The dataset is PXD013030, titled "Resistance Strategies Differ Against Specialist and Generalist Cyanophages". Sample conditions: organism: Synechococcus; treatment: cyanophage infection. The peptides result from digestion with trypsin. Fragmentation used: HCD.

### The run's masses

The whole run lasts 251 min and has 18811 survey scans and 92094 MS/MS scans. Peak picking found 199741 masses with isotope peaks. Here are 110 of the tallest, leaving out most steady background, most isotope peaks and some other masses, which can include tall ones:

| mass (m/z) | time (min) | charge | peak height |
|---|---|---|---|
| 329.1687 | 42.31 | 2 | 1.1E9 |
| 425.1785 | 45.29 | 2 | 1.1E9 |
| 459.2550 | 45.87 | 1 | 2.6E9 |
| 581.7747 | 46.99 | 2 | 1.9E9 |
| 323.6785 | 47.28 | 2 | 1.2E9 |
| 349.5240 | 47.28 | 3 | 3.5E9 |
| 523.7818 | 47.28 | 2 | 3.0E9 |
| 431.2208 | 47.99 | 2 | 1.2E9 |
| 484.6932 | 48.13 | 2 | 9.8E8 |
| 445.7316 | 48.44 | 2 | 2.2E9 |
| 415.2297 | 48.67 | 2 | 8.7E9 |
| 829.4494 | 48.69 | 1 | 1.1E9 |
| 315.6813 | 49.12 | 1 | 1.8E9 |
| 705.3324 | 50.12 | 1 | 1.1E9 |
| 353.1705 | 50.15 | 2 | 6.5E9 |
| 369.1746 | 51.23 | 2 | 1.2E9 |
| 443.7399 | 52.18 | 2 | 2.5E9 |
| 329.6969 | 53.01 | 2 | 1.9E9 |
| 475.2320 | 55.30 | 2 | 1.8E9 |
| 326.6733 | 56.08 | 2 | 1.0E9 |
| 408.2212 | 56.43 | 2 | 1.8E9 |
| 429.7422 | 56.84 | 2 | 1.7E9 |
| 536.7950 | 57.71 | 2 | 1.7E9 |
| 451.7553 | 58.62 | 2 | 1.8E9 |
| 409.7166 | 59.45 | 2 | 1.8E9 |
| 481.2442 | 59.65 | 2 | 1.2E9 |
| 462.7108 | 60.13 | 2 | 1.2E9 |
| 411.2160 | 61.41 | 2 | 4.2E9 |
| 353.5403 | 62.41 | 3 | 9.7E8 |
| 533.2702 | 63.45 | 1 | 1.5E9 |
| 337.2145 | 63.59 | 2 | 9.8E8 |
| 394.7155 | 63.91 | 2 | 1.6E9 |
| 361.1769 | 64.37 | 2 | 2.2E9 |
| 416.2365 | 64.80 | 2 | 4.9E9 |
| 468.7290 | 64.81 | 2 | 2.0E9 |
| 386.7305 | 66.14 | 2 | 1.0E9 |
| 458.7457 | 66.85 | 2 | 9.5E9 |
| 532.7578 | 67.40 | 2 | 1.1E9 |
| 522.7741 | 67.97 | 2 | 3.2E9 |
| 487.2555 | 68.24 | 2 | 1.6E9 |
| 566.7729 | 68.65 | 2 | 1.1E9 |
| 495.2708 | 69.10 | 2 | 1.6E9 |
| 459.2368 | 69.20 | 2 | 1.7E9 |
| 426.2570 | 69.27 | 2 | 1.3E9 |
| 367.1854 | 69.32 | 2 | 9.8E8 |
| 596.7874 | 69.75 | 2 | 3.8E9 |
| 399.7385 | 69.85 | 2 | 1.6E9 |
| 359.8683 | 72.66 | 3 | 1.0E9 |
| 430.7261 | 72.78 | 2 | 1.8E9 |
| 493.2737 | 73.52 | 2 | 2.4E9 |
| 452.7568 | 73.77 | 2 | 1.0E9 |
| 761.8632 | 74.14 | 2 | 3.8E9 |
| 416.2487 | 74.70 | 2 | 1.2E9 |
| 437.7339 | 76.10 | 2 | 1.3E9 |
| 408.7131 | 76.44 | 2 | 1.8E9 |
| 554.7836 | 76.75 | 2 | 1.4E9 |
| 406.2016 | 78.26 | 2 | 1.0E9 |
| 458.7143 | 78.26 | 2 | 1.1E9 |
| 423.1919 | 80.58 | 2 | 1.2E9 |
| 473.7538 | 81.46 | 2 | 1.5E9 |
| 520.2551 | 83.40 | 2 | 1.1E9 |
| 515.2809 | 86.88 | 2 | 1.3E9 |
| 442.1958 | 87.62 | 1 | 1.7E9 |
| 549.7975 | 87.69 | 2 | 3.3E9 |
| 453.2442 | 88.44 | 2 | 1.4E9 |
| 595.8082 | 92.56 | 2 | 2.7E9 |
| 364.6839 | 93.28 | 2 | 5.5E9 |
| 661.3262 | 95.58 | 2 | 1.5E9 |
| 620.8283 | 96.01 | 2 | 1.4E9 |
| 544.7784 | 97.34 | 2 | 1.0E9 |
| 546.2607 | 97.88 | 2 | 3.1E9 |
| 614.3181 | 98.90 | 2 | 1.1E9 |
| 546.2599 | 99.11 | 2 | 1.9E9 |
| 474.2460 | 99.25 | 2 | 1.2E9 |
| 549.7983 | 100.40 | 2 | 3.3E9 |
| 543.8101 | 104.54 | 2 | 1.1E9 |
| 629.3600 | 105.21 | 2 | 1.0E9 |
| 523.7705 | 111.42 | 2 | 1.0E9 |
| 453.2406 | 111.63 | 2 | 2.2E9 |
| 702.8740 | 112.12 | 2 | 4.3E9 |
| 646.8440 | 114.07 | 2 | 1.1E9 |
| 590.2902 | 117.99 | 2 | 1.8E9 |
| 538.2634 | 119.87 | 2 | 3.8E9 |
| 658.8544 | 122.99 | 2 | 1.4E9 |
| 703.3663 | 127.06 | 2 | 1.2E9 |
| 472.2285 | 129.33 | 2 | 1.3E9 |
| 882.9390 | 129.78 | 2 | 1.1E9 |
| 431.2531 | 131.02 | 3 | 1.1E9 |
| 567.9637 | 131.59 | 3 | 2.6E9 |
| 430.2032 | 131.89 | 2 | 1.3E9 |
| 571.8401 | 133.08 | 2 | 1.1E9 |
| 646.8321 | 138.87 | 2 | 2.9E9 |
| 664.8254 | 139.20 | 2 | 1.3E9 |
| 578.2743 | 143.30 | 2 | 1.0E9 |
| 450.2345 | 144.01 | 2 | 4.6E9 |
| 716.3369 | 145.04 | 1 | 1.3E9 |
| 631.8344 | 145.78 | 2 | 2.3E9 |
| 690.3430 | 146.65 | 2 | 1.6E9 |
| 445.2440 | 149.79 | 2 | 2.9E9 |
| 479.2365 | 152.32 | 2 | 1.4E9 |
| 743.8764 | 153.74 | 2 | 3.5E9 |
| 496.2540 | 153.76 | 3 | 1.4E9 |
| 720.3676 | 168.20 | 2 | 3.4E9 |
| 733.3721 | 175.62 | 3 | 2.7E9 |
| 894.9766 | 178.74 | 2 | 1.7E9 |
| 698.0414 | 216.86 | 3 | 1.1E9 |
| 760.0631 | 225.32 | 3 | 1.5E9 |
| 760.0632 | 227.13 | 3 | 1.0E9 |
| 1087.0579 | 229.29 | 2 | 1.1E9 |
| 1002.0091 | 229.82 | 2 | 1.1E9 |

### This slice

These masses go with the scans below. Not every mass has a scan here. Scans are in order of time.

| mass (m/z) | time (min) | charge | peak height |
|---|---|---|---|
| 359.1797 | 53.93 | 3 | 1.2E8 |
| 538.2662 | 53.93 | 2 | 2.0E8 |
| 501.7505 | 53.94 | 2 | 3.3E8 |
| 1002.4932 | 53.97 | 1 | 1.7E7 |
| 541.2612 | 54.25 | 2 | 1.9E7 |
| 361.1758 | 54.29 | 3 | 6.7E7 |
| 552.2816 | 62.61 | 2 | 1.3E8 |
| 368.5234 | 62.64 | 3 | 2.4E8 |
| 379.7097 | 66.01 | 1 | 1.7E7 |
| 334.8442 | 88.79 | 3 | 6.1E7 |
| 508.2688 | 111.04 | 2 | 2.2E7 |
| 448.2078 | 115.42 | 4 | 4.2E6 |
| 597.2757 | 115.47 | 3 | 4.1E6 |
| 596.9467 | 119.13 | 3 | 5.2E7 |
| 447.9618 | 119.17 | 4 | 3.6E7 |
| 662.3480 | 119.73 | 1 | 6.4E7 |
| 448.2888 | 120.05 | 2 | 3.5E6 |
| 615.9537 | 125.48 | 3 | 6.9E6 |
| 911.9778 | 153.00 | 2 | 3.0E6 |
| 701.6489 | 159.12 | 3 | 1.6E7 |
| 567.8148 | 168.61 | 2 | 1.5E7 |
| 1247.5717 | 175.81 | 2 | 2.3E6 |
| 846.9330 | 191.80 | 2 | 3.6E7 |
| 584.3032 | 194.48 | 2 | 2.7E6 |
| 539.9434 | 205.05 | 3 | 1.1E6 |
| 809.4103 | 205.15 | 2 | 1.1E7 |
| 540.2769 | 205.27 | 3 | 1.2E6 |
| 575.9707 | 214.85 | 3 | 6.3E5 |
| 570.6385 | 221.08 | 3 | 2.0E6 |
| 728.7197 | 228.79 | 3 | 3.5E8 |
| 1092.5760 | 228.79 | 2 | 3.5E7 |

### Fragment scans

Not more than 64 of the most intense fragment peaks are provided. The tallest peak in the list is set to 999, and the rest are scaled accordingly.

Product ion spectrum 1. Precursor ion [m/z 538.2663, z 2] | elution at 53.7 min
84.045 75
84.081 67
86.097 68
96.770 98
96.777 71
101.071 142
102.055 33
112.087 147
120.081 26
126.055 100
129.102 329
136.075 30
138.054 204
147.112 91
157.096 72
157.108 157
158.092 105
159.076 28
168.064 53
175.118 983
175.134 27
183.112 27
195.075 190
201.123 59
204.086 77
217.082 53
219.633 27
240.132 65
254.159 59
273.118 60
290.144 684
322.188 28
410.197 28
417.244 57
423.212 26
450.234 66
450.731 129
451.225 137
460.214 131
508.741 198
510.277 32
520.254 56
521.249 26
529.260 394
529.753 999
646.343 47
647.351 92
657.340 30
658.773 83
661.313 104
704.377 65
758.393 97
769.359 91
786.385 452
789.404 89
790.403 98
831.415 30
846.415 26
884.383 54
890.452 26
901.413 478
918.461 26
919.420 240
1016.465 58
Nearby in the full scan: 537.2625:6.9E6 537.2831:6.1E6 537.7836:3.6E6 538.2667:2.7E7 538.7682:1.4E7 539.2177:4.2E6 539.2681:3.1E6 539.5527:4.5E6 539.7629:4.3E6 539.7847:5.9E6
Sequences that fit:
- RPQQFEDR: firm, 99%
Peak assignments:
84.05 → imm. E-H2O
101.07 → imm. Q
102.06 → imm. E
112.09 → imm. R-NH3
120.08 → imm. F
157.11 → y1-H2O
158.09 → y1-NH3
175.12 → y1
254.16 → b2
273.12 → y2-NH3
290.14 → y2
460.21 → y7 2+
510.28 → b4
529.26 → precursor-H2O 2+
529.75 → precursor-NH3 2+
657.34 → b5
758.39 → a6
769.36 → b6-NH3
786.39 → b6
884.38 → b7-NH3
901.41 → b7
919.42 → y7

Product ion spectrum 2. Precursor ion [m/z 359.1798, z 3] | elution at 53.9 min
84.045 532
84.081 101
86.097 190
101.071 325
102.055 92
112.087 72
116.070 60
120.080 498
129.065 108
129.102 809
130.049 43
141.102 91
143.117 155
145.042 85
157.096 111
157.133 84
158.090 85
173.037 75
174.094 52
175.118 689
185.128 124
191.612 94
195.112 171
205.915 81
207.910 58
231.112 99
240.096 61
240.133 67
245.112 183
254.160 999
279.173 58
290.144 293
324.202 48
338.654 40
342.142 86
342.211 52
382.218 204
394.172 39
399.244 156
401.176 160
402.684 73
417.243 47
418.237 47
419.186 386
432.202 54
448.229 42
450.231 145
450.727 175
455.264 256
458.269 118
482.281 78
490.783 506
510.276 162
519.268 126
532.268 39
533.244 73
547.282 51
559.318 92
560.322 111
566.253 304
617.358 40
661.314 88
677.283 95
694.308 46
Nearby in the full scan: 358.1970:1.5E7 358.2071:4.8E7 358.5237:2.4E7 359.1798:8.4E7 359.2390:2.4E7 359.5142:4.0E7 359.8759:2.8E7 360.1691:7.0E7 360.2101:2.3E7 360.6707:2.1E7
The same neutral mass as scan 1, at another charge and at about the same time. Recurring here: scan 1's b2, b4, y1 and y2.
Sequences that fit:
- RPQQFEDR: firm, 99%
Peak assignments:
84.05 → imm. E-H2O
101.07 → imm. Q
102.06 → imm. E
112.09 → imm. R-NH3
120.08 → imm. F
158.09 → y1-NH3
175.12 → y1
191.61 → b3 2+
254.16 → b2
290.14 → y2
338.65 → y5-H2O 2+
382.22 → b3
401.18 → y3-H2O
402.68 → y6-H2O 2+
419.19 → y3
482.28 → a4
510.28 → b4
566.25 → y4
677.28 → y5-NH3
694.31 → y5

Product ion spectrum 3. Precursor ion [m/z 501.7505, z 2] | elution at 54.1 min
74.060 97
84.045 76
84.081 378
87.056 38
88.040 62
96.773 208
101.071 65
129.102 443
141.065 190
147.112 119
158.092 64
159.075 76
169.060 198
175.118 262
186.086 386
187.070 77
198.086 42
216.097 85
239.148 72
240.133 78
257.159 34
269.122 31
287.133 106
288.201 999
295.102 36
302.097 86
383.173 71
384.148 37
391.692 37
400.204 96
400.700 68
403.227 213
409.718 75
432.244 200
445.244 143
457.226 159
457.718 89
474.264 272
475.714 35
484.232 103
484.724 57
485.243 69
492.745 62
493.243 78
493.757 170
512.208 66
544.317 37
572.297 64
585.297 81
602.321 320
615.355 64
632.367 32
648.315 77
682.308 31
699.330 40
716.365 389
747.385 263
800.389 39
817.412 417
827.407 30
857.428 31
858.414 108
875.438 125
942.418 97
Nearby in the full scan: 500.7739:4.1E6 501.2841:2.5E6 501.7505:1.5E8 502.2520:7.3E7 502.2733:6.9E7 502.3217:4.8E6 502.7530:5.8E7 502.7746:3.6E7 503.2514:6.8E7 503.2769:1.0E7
Sequences that fit:
- ANTNQADLR: firm, 99%
Peak assignments:
74.06 → imm. T
84.05 → imm. Q-NH3
87.06 → imm. N
88.04 → imm. D
101.07 → imm. Q
158.09 → a2
159.08 → int. AD-CO
169.06 → b2-NH3
175.12 → y1
186.09 → b2
187.07 → int. AD
198.09 → int. NT-H2O
216.10 → int. NT
269.12 → b3-H2O
287.13 → b3
288.20 → y2
384.15 → b4-NH3
400.20 → y7-H2O 2+
400.70 → y7-NH3 2+
403.23 → y3
457.23 → y8-H2O 2+
457.72 → y8-NH3 2+
474.26 → y4
492.75 → precursor-H2O 2+
512.21 → b5-NH3
585.30 → y5-NH3
602.32 → y5
716.37 → y6
800.39 → y7-NH3
817.41 → y7

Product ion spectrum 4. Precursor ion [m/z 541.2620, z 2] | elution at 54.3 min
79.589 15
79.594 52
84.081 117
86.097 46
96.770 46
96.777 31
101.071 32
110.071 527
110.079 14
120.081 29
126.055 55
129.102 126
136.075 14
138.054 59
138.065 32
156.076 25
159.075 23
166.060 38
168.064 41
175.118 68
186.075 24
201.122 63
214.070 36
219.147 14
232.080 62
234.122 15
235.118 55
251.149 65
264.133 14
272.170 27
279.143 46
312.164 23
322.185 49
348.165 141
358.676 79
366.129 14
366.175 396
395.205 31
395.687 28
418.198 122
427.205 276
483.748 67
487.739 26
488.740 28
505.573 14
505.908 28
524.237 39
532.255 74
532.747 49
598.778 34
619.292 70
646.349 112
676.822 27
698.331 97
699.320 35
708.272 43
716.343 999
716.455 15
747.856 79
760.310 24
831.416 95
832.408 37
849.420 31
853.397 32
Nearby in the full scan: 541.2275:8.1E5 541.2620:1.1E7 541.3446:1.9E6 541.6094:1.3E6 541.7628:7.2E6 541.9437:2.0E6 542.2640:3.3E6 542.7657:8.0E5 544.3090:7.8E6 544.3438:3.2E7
Sequences that fit:
- DIHPSHYGR: firm, 99%
Peak assignments:
86.10 → imm. L/I
110.07 → imm. H
136.08 → imm. Y
175.12 → y1
201.12 → a2
235.12 → int. HP
251.15 → int. IH
348.17 → b3-H2O
358.68 → y6 2+
366.18 → b3
395.21 → y3
418.20 → y7-H2O 2+
427.21 → y7 2+
483.75 → y8 2+
532.26 → y4
532.75 → precursor-NH3 2+
619.29 → y5
698.33 → y6-H2O
699.32 → y6-NH3
716.34 → y6
853.40 → y7

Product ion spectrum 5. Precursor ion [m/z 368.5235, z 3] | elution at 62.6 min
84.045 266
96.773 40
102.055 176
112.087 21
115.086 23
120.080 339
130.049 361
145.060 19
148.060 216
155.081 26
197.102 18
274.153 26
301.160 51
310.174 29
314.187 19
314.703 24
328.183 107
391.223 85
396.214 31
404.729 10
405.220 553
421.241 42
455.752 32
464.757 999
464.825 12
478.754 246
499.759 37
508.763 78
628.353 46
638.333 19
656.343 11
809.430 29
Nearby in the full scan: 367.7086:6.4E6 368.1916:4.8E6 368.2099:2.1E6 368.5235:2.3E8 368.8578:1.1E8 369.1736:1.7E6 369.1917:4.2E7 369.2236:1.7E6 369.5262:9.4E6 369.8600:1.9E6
Sequences that fit:
- SGRPTRPGFE: firm, 99%
Peak assignments:
84.05 → imm. E-H2O
102.06 → imm. E
112.09 → imm. R-NH3
120.08 → imm. F
130.05 → y1-H2O
145.06 → b2
148.06 → y1
155.08 → int. PG
301.16 → b3
328.18 → b6 2+
396.21 → b8-H2O 2+
405.22 → b8 2+
478.75 → b9 2+
499.76 → y9-H2O 2+
508.76 → y9 2+
638.33 → b6-NH3
656.34 → int. PTRPGF
809.43 → b8

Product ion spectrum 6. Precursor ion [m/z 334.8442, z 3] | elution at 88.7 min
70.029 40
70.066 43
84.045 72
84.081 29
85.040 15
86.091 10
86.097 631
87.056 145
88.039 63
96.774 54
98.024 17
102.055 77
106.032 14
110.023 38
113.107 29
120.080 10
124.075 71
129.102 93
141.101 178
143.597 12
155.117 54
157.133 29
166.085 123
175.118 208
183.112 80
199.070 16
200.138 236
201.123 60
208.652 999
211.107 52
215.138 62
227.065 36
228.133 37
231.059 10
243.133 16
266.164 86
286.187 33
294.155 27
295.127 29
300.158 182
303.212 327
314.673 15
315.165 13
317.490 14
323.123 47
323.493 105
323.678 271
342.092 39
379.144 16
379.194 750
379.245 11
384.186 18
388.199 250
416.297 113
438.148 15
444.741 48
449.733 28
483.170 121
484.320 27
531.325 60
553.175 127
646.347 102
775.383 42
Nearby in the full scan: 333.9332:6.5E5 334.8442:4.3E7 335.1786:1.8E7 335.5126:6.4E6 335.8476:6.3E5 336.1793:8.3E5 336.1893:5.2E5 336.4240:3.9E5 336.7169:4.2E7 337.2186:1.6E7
Sequences that fit:
- NLEDDLKR: firm, 99%
Peak assignments:
84.05 → imm. E-H2O
84.08 → imm. K-NH3
86.10 → imm. L/I
87.06 → a1
88.04 → imm. D
102.06 → imm. E
143.60 → y2-NH3 2+
175.12 → y1
200.14 → a2
208.65 → y3 2+
211.11 → b2-NH3
215.14 → int. LE-CO
228.13 → b2
231.06 → int. DD
243.13 → int. LE
266.16 → y4 2+
286.19 → y2-NH3
303.21 → y2
314.67 → y5-H2O 2+
315.17 → y5-NH3 2+
323.68 → y5 2+
379.19 → y6-H2O 2+
388.20 → y6 2+
416.30 → y3
444.74 → y7 2+
531.33 → y4
646.35 → y5
775.38 → y6

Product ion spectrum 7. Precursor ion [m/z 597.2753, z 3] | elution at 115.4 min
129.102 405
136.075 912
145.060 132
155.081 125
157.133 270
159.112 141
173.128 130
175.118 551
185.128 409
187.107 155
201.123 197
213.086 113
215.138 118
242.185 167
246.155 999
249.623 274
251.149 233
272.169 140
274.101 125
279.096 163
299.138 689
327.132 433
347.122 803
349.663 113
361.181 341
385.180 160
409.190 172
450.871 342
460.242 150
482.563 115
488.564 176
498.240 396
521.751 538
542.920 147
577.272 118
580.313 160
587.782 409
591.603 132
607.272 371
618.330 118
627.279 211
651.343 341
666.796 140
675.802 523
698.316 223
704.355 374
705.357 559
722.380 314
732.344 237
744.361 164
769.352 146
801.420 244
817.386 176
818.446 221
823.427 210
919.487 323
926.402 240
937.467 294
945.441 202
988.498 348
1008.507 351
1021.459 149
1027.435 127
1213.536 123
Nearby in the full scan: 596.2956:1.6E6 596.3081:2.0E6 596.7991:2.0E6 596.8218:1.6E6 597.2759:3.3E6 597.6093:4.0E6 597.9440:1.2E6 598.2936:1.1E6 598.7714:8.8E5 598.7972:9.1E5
Sequences that fit:
- YYLHSVEEAAEHN(deam)AR: firm, 99%
Peak assignments:
136.08 → imm. Y
159.11 → int. SV-CO
175.12 → y1
187.11 → int. SV
246.16 → y2
249.62 → y4 2+
251.15 → int. LH
299.14 → a2
327.13 → b2
349.66 → y6 2+
361.18 → y3
385.18 → y7 2+
450.87 → y12 3+
488.56 → y13 3+
498.24 → y4
542.92 → y14 3+
577.27 → b4
591.60 → precursor-NH3 3+
607.27 → y11 2+
627.28 → y5
666.80 → y12-H2O 2+
675.80 → y12 2+
698.32 → y6
732.34 → y13 2+
769.35 → y7
1021.46 → b8
1027.44 → y9
1213.54 → y11

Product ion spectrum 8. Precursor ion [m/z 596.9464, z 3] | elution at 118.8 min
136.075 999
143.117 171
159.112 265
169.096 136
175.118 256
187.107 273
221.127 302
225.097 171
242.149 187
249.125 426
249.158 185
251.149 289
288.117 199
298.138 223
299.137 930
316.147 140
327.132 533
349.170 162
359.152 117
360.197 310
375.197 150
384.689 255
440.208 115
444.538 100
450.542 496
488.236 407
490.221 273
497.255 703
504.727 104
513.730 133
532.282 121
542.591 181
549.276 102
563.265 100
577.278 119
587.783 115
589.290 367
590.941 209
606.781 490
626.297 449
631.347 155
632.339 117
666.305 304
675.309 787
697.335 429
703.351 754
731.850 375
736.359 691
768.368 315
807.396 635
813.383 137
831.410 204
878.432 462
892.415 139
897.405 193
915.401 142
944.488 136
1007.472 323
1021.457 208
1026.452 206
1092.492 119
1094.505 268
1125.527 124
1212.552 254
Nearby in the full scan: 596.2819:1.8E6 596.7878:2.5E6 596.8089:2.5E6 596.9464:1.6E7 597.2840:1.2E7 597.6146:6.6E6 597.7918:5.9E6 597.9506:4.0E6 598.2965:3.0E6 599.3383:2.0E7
Relative to scan 7, the neutral mass is about 0.99 Da lighter. The peaks in common include that scan's b2, b4, b8 and y1. Shifted by that mass, divided by the ion's charge: that scan's y3 to 360.20, y4 to 497.26, y5 to 626.30, y6 to 697.34, y6 2+ to 349.17.
Sequences that fit:
- YYLHSVEEAAEHNAR: firm, 99%
Peak assignments:
136.08 → imm. Y
159.11 → int. SV-CO
169.10 → int. SV-H2O
175.12 → y1
187.11 → int. SV
225.10 → int. HS
251.15 → int. LH
298.14 → int. SVE-H2O
299.14 → a2
316.15 → int. SVE
327.13 → b2
349.17 → y6 2+
360.20 → y3
384.69 → y7 2+
440.21 → y8-H2O 2+
450.54 → y12 3+
488.24 → y13 3+
497.26 → y4
504.73 → y9-H2O 2+
513.73 → y9 2+
542.59 → y14 3+
549.28 → a4
563.27 → y10 2+
577.28 → b4
590.94 → precursor-H2O 3+
606.78 → y11 2+
626.30 → y5
666.31 → y12-H2O 2+
675.31 → y12 2+
697.34 → y6
731.85 → y13 2+
768.37 → y7
813.38 → y14 2+
892.42 → b7
897.41 → y8
1021.46 → b8
1026.45 → y9
1092.49 → b9
1125.53 → y10
1212.55 → y11

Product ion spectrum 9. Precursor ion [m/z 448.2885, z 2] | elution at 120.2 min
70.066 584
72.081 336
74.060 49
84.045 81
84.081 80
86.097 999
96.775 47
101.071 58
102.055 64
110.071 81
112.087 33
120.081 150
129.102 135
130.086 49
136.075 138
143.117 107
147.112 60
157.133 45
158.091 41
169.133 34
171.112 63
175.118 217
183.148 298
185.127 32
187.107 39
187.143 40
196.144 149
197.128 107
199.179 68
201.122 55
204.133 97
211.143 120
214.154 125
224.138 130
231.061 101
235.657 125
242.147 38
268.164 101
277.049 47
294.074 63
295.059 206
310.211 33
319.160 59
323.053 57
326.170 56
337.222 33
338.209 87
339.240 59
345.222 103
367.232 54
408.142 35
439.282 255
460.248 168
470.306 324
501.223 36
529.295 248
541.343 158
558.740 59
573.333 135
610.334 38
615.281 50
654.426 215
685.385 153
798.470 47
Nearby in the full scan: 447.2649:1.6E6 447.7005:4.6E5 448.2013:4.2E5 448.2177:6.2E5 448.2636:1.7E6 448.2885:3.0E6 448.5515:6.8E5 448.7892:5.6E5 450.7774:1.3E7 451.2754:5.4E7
Sequences that fit:
- QLLAPVVR: fair, 65%
- QILAPVVR: speculative, 30%
The sequence fits with Ile and with Leu.
Peak assignments for the leading candidate:
70.07 → imm. P
72.08 → imm. V
84.05 → imm. Q-NH3
86.10 → imm. L/I
101.07 → a1
112.09 → imm. R-NH3
157.13 → int. LA-CO
158.09 → y1-NH3
169.13 → int. PV-CO
175.12 → y1
185.13 → int. LA
197.13 → int. PV
214.15 → a2
224.14 → b2-H2O
235.66 → y4 2+
242.15 → b2
268.16 → int. APV
337.22 → b3-H2O
338.21 → b3-NH3
367.23 → int. APVV
439.28 → precursor-H2O 2+
470.31 → y4
541.34 → y5
654.43 → y6

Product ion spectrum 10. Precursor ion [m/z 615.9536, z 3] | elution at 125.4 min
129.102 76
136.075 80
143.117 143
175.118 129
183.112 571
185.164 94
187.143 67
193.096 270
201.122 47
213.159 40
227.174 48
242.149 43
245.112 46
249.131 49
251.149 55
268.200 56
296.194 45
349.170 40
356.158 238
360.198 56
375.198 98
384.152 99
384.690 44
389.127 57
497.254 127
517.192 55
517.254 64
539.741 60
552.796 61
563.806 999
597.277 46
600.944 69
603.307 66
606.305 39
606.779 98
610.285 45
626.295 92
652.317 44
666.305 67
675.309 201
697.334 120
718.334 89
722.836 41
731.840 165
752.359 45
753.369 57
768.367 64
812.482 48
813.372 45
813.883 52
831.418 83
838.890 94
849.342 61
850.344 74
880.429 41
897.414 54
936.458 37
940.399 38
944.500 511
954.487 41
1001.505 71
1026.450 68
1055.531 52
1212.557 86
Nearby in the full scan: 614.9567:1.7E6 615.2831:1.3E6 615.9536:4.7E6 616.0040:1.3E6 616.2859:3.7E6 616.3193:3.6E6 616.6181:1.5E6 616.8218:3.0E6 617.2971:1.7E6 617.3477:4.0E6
Compared with scan 8, the neutral mass is about 57.02 Da heavier. Shared peaks include that scan's y7, y7 2+, y8, y9, y11, y11 2+, y13 2+ and y14 2+. Shifted by that mass: that scan's b2 to 384.15.
Sequences that fit:
- (cam)-YYLHSVEEAAEHNAR: good, 85%
Peak assignments:
136.08 → imm. Y
175.12 → y1
193.10 → a1
249.13 → y4 2+
349.17 → y6 2+
356.16 → a2
360.20 → y3
384.15 → b2
384.69 → y7 2+
497.25 → y4
539.74 → b8 2+
606.78 → y11 2+
626.30 → y5
675.31 → b11 2+
697.33 → y6
722.84 → y13-H2O 2+
731.84 → y13 2+
768.37 → y7
813.37 → y14 2+
897.41 → y8
1026.45 → y9
1212.56 → y11

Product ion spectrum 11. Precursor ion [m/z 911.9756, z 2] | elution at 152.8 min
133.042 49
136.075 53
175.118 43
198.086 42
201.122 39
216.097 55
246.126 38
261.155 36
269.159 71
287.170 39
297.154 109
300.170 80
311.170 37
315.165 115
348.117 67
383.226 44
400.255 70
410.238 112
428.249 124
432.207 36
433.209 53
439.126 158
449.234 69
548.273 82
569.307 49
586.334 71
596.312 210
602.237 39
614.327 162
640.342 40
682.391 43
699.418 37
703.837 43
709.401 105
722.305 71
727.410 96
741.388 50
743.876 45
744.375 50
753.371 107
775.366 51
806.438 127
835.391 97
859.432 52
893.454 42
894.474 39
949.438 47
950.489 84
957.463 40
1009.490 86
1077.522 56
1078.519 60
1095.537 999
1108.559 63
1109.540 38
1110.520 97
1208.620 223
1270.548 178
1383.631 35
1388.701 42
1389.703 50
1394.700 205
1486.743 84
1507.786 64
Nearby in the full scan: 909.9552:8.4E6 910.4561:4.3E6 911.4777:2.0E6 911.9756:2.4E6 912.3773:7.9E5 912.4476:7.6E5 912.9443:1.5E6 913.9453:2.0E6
Sequences that fit:
- GGTLLWVPQETHEINK picked at isotope +1: good, 85%
Peak assignments:
198.09 → b3-H2O
216.10 → b3
261.16 → y2
311.17 → b4-H2O
548.27 → y9 2+
640.34 → y5
699.42 → a7
709.40 → b7-H2O
722.31 → int. PQETHE
727.41 → b7
741.39 → y6
1077.52 → y9-H2O
1078.52 → y9-NH3
1095.54 → y9

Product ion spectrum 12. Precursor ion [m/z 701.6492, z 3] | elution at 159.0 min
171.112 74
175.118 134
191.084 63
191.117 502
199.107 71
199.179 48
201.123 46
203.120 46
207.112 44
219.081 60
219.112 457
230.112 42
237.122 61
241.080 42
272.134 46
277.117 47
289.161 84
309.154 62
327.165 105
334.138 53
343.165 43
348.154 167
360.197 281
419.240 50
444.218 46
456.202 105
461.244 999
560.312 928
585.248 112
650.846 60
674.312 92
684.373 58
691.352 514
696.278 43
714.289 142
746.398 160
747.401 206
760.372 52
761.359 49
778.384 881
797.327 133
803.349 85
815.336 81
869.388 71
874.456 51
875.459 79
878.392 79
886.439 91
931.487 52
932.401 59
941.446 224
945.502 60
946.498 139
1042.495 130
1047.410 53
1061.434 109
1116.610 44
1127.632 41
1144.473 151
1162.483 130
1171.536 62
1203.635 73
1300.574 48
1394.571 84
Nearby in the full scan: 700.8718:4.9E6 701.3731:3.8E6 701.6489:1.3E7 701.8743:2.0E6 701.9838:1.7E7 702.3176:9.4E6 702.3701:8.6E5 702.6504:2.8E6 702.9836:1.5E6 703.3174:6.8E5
Sequences that fit:
- AFEPTQEEETYSMVTANR: firm, 99%
Peak assignments:
171.11 → int. PT-CO
175.12 → y1
191.08 → int. SM-CO
191.12 → a2
199.11 → int. PT
201.12 → int. VT
219.08 → int. SM
219.11 → b2
230.11 → int. TQ
272.13 → y2-NH3
277.12 → int. FE
289.16 → y2
309.15 → int. PTQ-H2O
327.17 → int. PTQ
348.15 → b3
360.20 → y3
444.22 → y4-NH3
461.24 → y4
560.31 → y5
585.25 → int. PTQEE
674.31 → b6
691.35 → y6
714.29 → int. PTQEEE
760.37 → y7-H2O
761.36 → y7-NH3
778.38 → y7
803.35 → b7
869.39 → y15-H2O 2+
878.39 → y15 2+
932.40 → b8
941.45 → y8
1042.50 → y9
1061.43 → b9
1144.47 → b10-H2O
1162.48 → b10
1171.54 → y10
1300.57 → y11
1394.57 → b12-H2O

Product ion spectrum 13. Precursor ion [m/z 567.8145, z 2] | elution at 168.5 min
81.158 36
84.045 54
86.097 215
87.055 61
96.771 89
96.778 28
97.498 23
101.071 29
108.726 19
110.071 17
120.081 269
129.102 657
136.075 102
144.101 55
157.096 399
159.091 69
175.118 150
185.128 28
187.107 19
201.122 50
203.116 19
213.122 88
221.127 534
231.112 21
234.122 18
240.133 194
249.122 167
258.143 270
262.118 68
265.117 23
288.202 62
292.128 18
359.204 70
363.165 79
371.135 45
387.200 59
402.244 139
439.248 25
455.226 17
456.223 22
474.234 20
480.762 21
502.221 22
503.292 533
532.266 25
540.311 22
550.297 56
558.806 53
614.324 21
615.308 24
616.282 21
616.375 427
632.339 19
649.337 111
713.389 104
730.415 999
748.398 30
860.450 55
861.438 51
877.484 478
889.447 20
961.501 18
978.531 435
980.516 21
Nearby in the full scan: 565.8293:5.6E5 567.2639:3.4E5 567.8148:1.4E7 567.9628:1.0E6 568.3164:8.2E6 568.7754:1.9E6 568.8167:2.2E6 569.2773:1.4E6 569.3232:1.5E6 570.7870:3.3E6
Sequences that fit:
- GVTFNLTNLR: firm, 99%
Peak assignments:
86.10 → imm. L/I
87.06 → imm. N
120.08 → imm. F
129.10 → a2
157.10 → b2
175.12 → y1
201.12 → int. VT
221.13 → int. TF-CO
231.11 → int. TF-H2O
234.12 → int. FN-CO
240.13 → b3-H2O
249.12 → int. TF
258.14 → b3
262.12 → int. FN
288.20 → y2
363.17 → int. TFN
387.20 → b4-H2O
402.24 → y3
439.25 → y7 2+
480.76 → y8-H2O 2+
503.29 → y4
558.81 → precursor-H2O 2+
614.32 → b6-H2O
615.31 → b6-NH3
616.38 → y5
632.34 → b6
713.39 → y6-NH3
730.42 → y6
877.48 → y7
961.50 → y8-NH3
978.53 → y8

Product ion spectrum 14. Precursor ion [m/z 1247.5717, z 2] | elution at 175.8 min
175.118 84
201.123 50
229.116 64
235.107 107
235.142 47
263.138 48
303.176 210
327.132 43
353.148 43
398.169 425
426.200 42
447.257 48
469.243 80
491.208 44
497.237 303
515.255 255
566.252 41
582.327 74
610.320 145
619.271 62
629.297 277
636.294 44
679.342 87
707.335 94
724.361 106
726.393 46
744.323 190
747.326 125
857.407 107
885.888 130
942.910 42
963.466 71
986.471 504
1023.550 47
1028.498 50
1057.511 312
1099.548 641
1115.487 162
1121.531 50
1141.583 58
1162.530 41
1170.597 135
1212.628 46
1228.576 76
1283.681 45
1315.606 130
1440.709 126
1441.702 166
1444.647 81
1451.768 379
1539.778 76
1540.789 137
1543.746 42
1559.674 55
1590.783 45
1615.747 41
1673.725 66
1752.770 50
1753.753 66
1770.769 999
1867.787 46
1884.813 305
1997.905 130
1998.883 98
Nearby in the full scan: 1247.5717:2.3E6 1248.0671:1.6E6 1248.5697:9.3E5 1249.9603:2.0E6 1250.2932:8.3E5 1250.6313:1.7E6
Sequences that fit:
- AYYVLNPNDESVEE(me)IDNPDQR: speculative, 25%
- AYYVLNPNDESVE(me)EIDNPDQR: speculative, 20%
These differ only in where the modification sits.
Peak assignments for the leading candidate:
175.12 → y1
201.12 → int. VE-CO
229.12 → int. VE
235.11 → b2
235.14 → int. YV-CO
263.14 → int. YV
303.18 → y2
327.13 → int. YY
398.17 → b3
426.20 → int. YYV
469.24 → a4
497.24 → b4
515.26 → y4
582.33 → a5
610.32 → b5
629.30 → y5
707.34 → b6-NH3
724.36 → b6
744.32 → y6
857.41 → y7
885.89 → y15 2+
942.91 → y16 2+
1228.58 → y10
1315.61 → y11
1444.65 → y12
1559.67 → y13
1673.73 → y14
1752.77 → y15-H2O
1753.75 → y15-NH3
1770.77 → y15
1867.79 → y16-NH3
1884.81 → y16
1997.91 → y17

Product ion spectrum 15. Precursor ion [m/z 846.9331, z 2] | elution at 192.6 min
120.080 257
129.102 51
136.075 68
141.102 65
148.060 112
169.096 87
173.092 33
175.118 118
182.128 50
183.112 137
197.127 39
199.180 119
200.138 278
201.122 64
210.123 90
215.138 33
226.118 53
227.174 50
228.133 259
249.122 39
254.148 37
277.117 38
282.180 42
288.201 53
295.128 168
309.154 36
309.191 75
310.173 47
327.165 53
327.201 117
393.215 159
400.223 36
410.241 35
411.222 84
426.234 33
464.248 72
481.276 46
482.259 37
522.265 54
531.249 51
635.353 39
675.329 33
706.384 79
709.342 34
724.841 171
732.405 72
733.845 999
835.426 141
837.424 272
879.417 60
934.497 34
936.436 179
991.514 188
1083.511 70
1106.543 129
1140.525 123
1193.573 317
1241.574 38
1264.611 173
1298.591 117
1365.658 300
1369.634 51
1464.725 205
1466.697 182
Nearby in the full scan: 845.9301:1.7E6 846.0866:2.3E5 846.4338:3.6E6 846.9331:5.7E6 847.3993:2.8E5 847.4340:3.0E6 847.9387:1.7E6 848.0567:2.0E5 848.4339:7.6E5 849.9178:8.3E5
Sequences that fit:
- LIPAGTGFGGFEEELR: firm, 99%
Peak assignments:
120.08 → imm. F
175.12 → y1
199.18 → a2
226.12 → int. PAG
227.17 → b2
282.18 → int. IPA
288.20 → y2
327.17 → int. PAGT
531.25 → int. PAGTGF
675.33 → y5
724.84 → y14-H2O 2+
733.85 → y14 2+
879.42 → y7
936.44 → y8
1083.51 → y9
1140.53 → y10
1241.57 → y11
1298.59 → y12
1369.63 → y13
1466.70 → y14

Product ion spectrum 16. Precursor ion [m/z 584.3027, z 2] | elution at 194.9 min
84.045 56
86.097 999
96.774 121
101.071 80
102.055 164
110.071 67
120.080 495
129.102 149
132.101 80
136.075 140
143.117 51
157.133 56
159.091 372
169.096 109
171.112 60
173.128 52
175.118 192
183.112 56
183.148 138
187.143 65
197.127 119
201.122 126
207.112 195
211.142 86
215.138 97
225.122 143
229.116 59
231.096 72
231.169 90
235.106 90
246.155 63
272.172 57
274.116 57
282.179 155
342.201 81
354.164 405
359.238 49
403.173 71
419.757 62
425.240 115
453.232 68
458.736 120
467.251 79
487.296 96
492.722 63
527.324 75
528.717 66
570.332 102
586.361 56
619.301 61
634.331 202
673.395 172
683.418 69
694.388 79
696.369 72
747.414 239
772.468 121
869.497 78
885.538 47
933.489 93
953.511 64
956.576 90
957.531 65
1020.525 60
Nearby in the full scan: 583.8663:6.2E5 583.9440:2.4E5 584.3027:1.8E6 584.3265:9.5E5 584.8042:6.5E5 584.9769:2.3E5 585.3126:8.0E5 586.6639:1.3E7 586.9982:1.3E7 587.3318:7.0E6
Sequences that fit:
- FSWLM(ox)QLAR: firm, 99%
Peak assignments:
84.05 → imm. Q-NH3
86.10 → imm. L/I
101.07 → imm. Q
120.08 → imm. F
159.09 → imm. W
175.12 → y1
207.11 → a2
235.11 → b2
246.16 → y2
274.12 → int. SW
359.24 → y3
403.17 → b3-H2O
458.74 → y7-NH3 2+
467.25 → y7 2+
487.30 → y4
570.33 → y5-CH4SO
634.33 → y5
683.42 → y6-CH4SO
747.41 → y6
869.50 → y7-CH4SO
933.49 → y7
1020.53 → y8

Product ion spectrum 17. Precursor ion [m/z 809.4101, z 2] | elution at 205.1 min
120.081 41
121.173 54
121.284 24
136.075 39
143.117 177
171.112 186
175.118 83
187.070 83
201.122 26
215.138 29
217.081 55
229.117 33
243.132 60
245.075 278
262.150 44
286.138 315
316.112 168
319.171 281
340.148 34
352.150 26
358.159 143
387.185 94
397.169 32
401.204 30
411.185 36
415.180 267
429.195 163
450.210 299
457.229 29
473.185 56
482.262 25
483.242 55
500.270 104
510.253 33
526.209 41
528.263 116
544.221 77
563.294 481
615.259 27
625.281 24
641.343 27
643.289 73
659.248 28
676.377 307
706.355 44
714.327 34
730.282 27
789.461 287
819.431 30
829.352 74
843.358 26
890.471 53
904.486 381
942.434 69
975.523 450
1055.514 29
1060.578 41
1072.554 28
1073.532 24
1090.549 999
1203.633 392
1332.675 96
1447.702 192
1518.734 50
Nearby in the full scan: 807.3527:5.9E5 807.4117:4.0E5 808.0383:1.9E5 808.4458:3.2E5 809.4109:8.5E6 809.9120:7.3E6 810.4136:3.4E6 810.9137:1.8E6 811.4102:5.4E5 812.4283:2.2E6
Sequences that fit:
- VADELEADLIVMGSR: good, 85%
- VADELEADLVIMGSR: speculative, 15%
These differ by one swap of neighbours.
Peak assignments for the leading candidate:
143.12 → a2
171.11 → b2
175.12 → y1
187.07 → int. AD
201.12 → int. DL-CO
215.14 → int. EL-CO
217.08 → int. DE-CO
229.12 → int. DL
243.13 → int. EL
245.08 → int. DE
262.15 → y2
286.14 → b3
316.11 → int. ADE
319.17 → y3
340.15 → int. DEL-H2O
358.16 → int. DEL
387.19 → a4
397.17 → b4-H2O
415.18 → b4
429.20 → int. ADEL
450.21 → y4
500.27 → a5
510.25 → b5-H2O
528.26 → b5
890.47 → y8
1073.53 → y10-NH3
1090.55 → y10
1203.63 → y11
1332.68 → y12
1447.70 → y13
1518.73 → y14

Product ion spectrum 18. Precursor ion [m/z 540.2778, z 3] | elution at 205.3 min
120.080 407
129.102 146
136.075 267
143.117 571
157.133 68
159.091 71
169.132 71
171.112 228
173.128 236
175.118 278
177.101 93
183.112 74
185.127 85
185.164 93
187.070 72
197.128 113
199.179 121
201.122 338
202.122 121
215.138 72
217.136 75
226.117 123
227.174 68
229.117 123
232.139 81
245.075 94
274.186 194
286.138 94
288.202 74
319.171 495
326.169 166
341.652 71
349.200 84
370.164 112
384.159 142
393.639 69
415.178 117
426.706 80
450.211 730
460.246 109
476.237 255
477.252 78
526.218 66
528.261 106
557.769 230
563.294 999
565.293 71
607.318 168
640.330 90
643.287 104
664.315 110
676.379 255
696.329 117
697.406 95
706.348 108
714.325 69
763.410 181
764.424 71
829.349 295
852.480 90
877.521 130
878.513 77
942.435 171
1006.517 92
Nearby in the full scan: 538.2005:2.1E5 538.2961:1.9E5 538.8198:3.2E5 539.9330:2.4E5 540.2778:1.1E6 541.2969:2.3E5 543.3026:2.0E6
Sequences that fit:
- VADELEADLIVMGSR picked at isotope +1: good, 95%
Peak assignments:
143.12 → a2
171.11 → b2
175.12 → y1
286.14 → b3
319.17 → y3
415.18 → b4
450.21 → y4
528.26 → b5

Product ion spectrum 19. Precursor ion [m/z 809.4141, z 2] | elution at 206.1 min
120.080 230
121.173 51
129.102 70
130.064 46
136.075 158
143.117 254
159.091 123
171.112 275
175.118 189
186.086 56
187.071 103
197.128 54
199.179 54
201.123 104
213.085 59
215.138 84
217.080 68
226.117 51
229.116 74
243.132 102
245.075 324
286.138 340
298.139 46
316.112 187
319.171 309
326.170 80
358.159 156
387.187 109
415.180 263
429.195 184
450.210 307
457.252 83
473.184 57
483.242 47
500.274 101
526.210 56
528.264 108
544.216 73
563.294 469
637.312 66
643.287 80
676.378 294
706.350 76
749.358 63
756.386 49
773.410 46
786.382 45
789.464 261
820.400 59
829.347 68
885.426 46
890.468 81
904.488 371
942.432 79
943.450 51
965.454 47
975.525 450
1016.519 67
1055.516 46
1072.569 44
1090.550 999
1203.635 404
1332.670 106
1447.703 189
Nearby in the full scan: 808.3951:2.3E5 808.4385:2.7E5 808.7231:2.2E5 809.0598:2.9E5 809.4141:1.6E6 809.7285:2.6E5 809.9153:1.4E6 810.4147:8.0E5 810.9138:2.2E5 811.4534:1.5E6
Same precursor as scan 17. Recurring here: that scan's y1, y3, y4, y8, y10, y11, y12 and y13.
Sequences that fit:
- VADELEADLIVMGSR: good, 85%
Peak assignments:
143.12 → a2
171.11 → b2
175.12 → y1
286.14 → b3
316.11 → int. ADE
319.17 → y3
358.16 → int. DEL
387.19 → a4
415.18 → b4
429.20 → int. ADEL
450.21 → y4
528.26 → b5
890.47 → y8
1090.55 → y10
1203.64 → y11
1332.67 → y12
1447.70 → y13

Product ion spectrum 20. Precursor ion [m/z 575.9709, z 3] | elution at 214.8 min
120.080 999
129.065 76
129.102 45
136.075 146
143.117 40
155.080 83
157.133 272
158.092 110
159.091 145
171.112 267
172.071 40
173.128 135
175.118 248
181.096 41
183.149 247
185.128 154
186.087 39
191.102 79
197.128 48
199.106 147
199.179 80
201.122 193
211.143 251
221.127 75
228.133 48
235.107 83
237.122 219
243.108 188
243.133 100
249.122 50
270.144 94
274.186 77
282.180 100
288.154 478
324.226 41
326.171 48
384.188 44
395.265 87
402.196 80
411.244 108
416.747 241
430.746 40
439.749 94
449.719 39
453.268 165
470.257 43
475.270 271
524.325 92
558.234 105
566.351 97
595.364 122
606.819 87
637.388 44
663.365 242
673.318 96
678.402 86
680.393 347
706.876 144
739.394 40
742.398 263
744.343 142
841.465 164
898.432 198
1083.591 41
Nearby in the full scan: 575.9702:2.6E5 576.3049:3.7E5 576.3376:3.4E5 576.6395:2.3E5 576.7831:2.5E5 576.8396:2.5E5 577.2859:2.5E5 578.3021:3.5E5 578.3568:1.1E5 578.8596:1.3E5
Sequences that fit:
- AGNASLEELVM(ox)ALHVR: firm, 99%
Peak assignments:
129.07 → b2
158.09 → y1-NH3
175.12 → y1
243.11 → b3
274.19 → y2
411.24 → y3
524.33 → y4
595.36 → y5
606.82 → y10 2+
663.37 → y11 2+
678.40 → y6-CH4SO
706.88 → y12 2+
742.40 → y6
841.47 → y7
1083.59 → y9

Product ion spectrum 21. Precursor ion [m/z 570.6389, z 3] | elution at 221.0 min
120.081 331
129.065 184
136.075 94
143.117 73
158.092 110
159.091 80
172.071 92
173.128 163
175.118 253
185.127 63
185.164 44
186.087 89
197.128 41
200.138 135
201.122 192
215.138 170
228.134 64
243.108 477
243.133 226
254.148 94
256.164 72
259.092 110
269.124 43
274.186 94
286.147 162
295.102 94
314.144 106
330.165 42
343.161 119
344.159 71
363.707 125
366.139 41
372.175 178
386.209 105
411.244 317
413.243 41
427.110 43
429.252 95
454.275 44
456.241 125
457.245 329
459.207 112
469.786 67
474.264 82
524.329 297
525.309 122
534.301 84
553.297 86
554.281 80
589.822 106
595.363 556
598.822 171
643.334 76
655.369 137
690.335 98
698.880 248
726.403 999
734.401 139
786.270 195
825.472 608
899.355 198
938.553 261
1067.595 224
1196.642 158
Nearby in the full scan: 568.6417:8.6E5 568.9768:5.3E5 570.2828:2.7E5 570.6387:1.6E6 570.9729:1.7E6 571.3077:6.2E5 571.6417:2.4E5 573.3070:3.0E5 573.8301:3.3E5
Against scan 20, this peptide measures about 16.00 Da lighter. The peaks in common include scan 20's b2, b3, y1, y2, y3, y4 and y5. Shifted by that mass, divided by the ion's charge: that scan's y6 to 726.40, y7 to 825.47, y9 to 1067.60, y10 2+ to 598.82, y11 2+ to 655.37.
Sequences that fit:
- AGNASLEELVMALHVR: firm, 99%
Peak assignments:
129.07 → b2
158.09 → y1-NH3
172.07 → int. GN
173.13 → int. SL-CO
175.12 → y1
185.13 → int. AL
186.09 → int. NA
201.12 → int. SL
215.14 → int. LE-CO
243.11 → b3
243.13 → int. LE
259.09 → int. EE
274.19 → y2
286.15 → a4
314.14 → b4
330.17 → int. SLE
363.71 → y6 2+
372.18 → int. LEE
411.24 → y3
413.24 → y7 2+
459.21 → int. SLEE
469.79 → y8 2+
524.33 → y4
534.30 → y9 2+
589.82 → y10-H2O 2+
595.36 → y5
598.82 → y10 2+
655.37 → y11 2+
698.88 → y12 2+
726.40 → y6
734.40 → y13 2+
825.47 → y7
938.55 → y8
1067.60 → y9
1196.64 → y10

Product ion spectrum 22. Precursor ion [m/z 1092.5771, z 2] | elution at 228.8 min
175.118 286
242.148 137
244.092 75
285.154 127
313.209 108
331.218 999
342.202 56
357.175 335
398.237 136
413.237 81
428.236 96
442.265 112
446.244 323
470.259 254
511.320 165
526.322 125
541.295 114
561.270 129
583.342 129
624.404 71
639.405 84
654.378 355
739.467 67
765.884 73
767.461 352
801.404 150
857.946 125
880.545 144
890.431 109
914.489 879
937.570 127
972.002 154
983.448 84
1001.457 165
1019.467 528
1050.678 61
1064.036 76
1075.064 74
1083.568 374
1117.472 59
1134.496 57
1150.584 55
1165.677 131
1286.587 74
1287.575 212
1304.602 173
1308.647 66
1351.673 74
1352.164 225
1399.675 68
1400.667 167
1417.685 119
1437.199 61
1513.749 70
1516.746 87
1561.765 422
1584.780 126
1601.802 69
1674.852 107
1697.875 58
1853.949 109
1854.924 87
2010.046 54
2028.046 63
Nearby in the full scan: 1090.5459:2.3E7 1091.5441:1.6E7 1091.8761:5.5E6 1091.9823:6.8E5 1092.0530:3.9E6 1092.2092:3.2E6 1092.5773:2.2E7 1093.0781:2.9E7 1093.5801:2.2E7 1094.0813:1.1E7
Sequences that fit:
- LQDIIAILGLDELSEDDRR: firm, 99%
Peak assignments:
175.12 → y1
242.15 → b2
244.09 → int. QD
313.21 → y2-H2O
331.22 → y2
342.20 → int. DII
357.18 → b3
413.24 → int. DIIA
428.24 → y3-H2O
442.27 → a4
446.24 → y3
470.26 → b4
561.27 → y4
583.34 → b5
654.38 → b6
739.47 → a7
765.88 → y13 2+
767.46 → b7
801.40 → y14 2+
857.95 → y15 2+
880.55 → b8
890.43 → y7
914.49 → y16 2+
937.57 → b9
972.00 → y17 2+
1001.46 → y8-H2O
1019.47 → y8
1083.57 → precursor-H2O 2+
1117.47 → y9-NH3
1134.50 → y9
1165.68 → b11
1286.59 → y11-H2O
1287.58 → y11-NH3
1304.60 → y11
1399.68 → y12-H2O
1400.67 → y12-NH3
1417.69 → y12
1513.75 → y13-NH3
1584.78 → y14-NH3
1601.80 → y14
1697.88 → y15-NH3

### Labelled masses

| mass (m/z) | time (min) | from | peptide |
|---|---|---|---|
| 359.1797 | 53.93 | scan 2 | RPQQFEDR |
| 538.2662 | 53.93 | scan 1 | RPQQFEDR |
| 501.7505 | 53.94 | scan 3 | ANTNQADLR |
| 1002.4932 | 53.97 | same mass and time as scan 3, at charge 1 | ANTNQADLR |
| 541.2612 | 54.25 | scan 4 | DIHPSHYGR |
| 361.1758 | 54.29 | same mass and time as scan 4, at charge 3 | DIHPSHYGR |
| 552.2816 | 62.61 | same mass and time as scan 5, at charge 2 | SGRPTRPGFE |
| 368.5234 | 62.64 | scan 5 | SGRPTRPGFE |
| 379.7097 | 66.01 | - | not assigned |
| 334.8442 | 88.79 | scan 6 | NLEDDLKR |
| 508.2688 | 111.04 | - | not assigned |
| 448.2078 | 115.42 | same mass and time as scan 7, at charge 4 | YYLHSVEEAAEHN(deam)AR |
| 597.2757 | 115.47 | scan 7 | YYLHSVEEAAEHN(deam)AR |
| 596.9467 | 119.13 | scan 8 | YYLHSVEEAAEHNAR |
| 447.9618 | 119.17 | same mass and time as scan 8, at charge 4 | YYLHSVEEAAEHNAR |
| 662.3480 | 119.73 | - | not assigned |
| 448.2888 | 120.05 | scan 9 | QLLAPVVR (I or L uncertain) |
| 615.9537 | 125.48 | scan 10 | (cam)-YYLHSVEEAAEHNAR |
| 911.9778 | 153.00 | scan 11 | GGTLLWVPQETHEINK picked at isotope +1 |
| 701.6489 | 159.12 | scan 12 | AFEPTQEEETYSMVTANR |
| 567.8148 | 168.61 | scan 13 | GVTFNLTNLR |
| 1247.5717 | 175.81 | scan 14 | AYYVLNPNDESVEE(me)IDNPDQR (only a guess) |
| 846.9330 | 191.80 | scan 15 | LIPAGTGFGGFEEELR |
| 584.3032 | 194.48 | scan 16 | FSWLM(ox)QLAR |
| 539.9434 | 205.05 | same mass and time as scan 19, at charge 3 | VADELEADLIVMGSR |
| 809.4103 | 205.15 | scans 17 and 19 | VADELEADLIVMGSR |
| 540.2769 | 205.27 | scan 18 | VADELEADLIVMGSR picked at isotope +1 |
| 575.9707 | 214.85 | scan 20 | AGNASLEELVM(ox)ALHVR |
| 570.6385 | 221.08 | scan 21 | AGNASLEELVMALHVR |
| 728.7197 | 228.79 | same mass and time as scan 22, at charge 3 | LQDIIAILGLDELSEDDRR |
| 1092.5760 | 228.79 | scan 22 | LQDIIAILGLDELSEDDRR |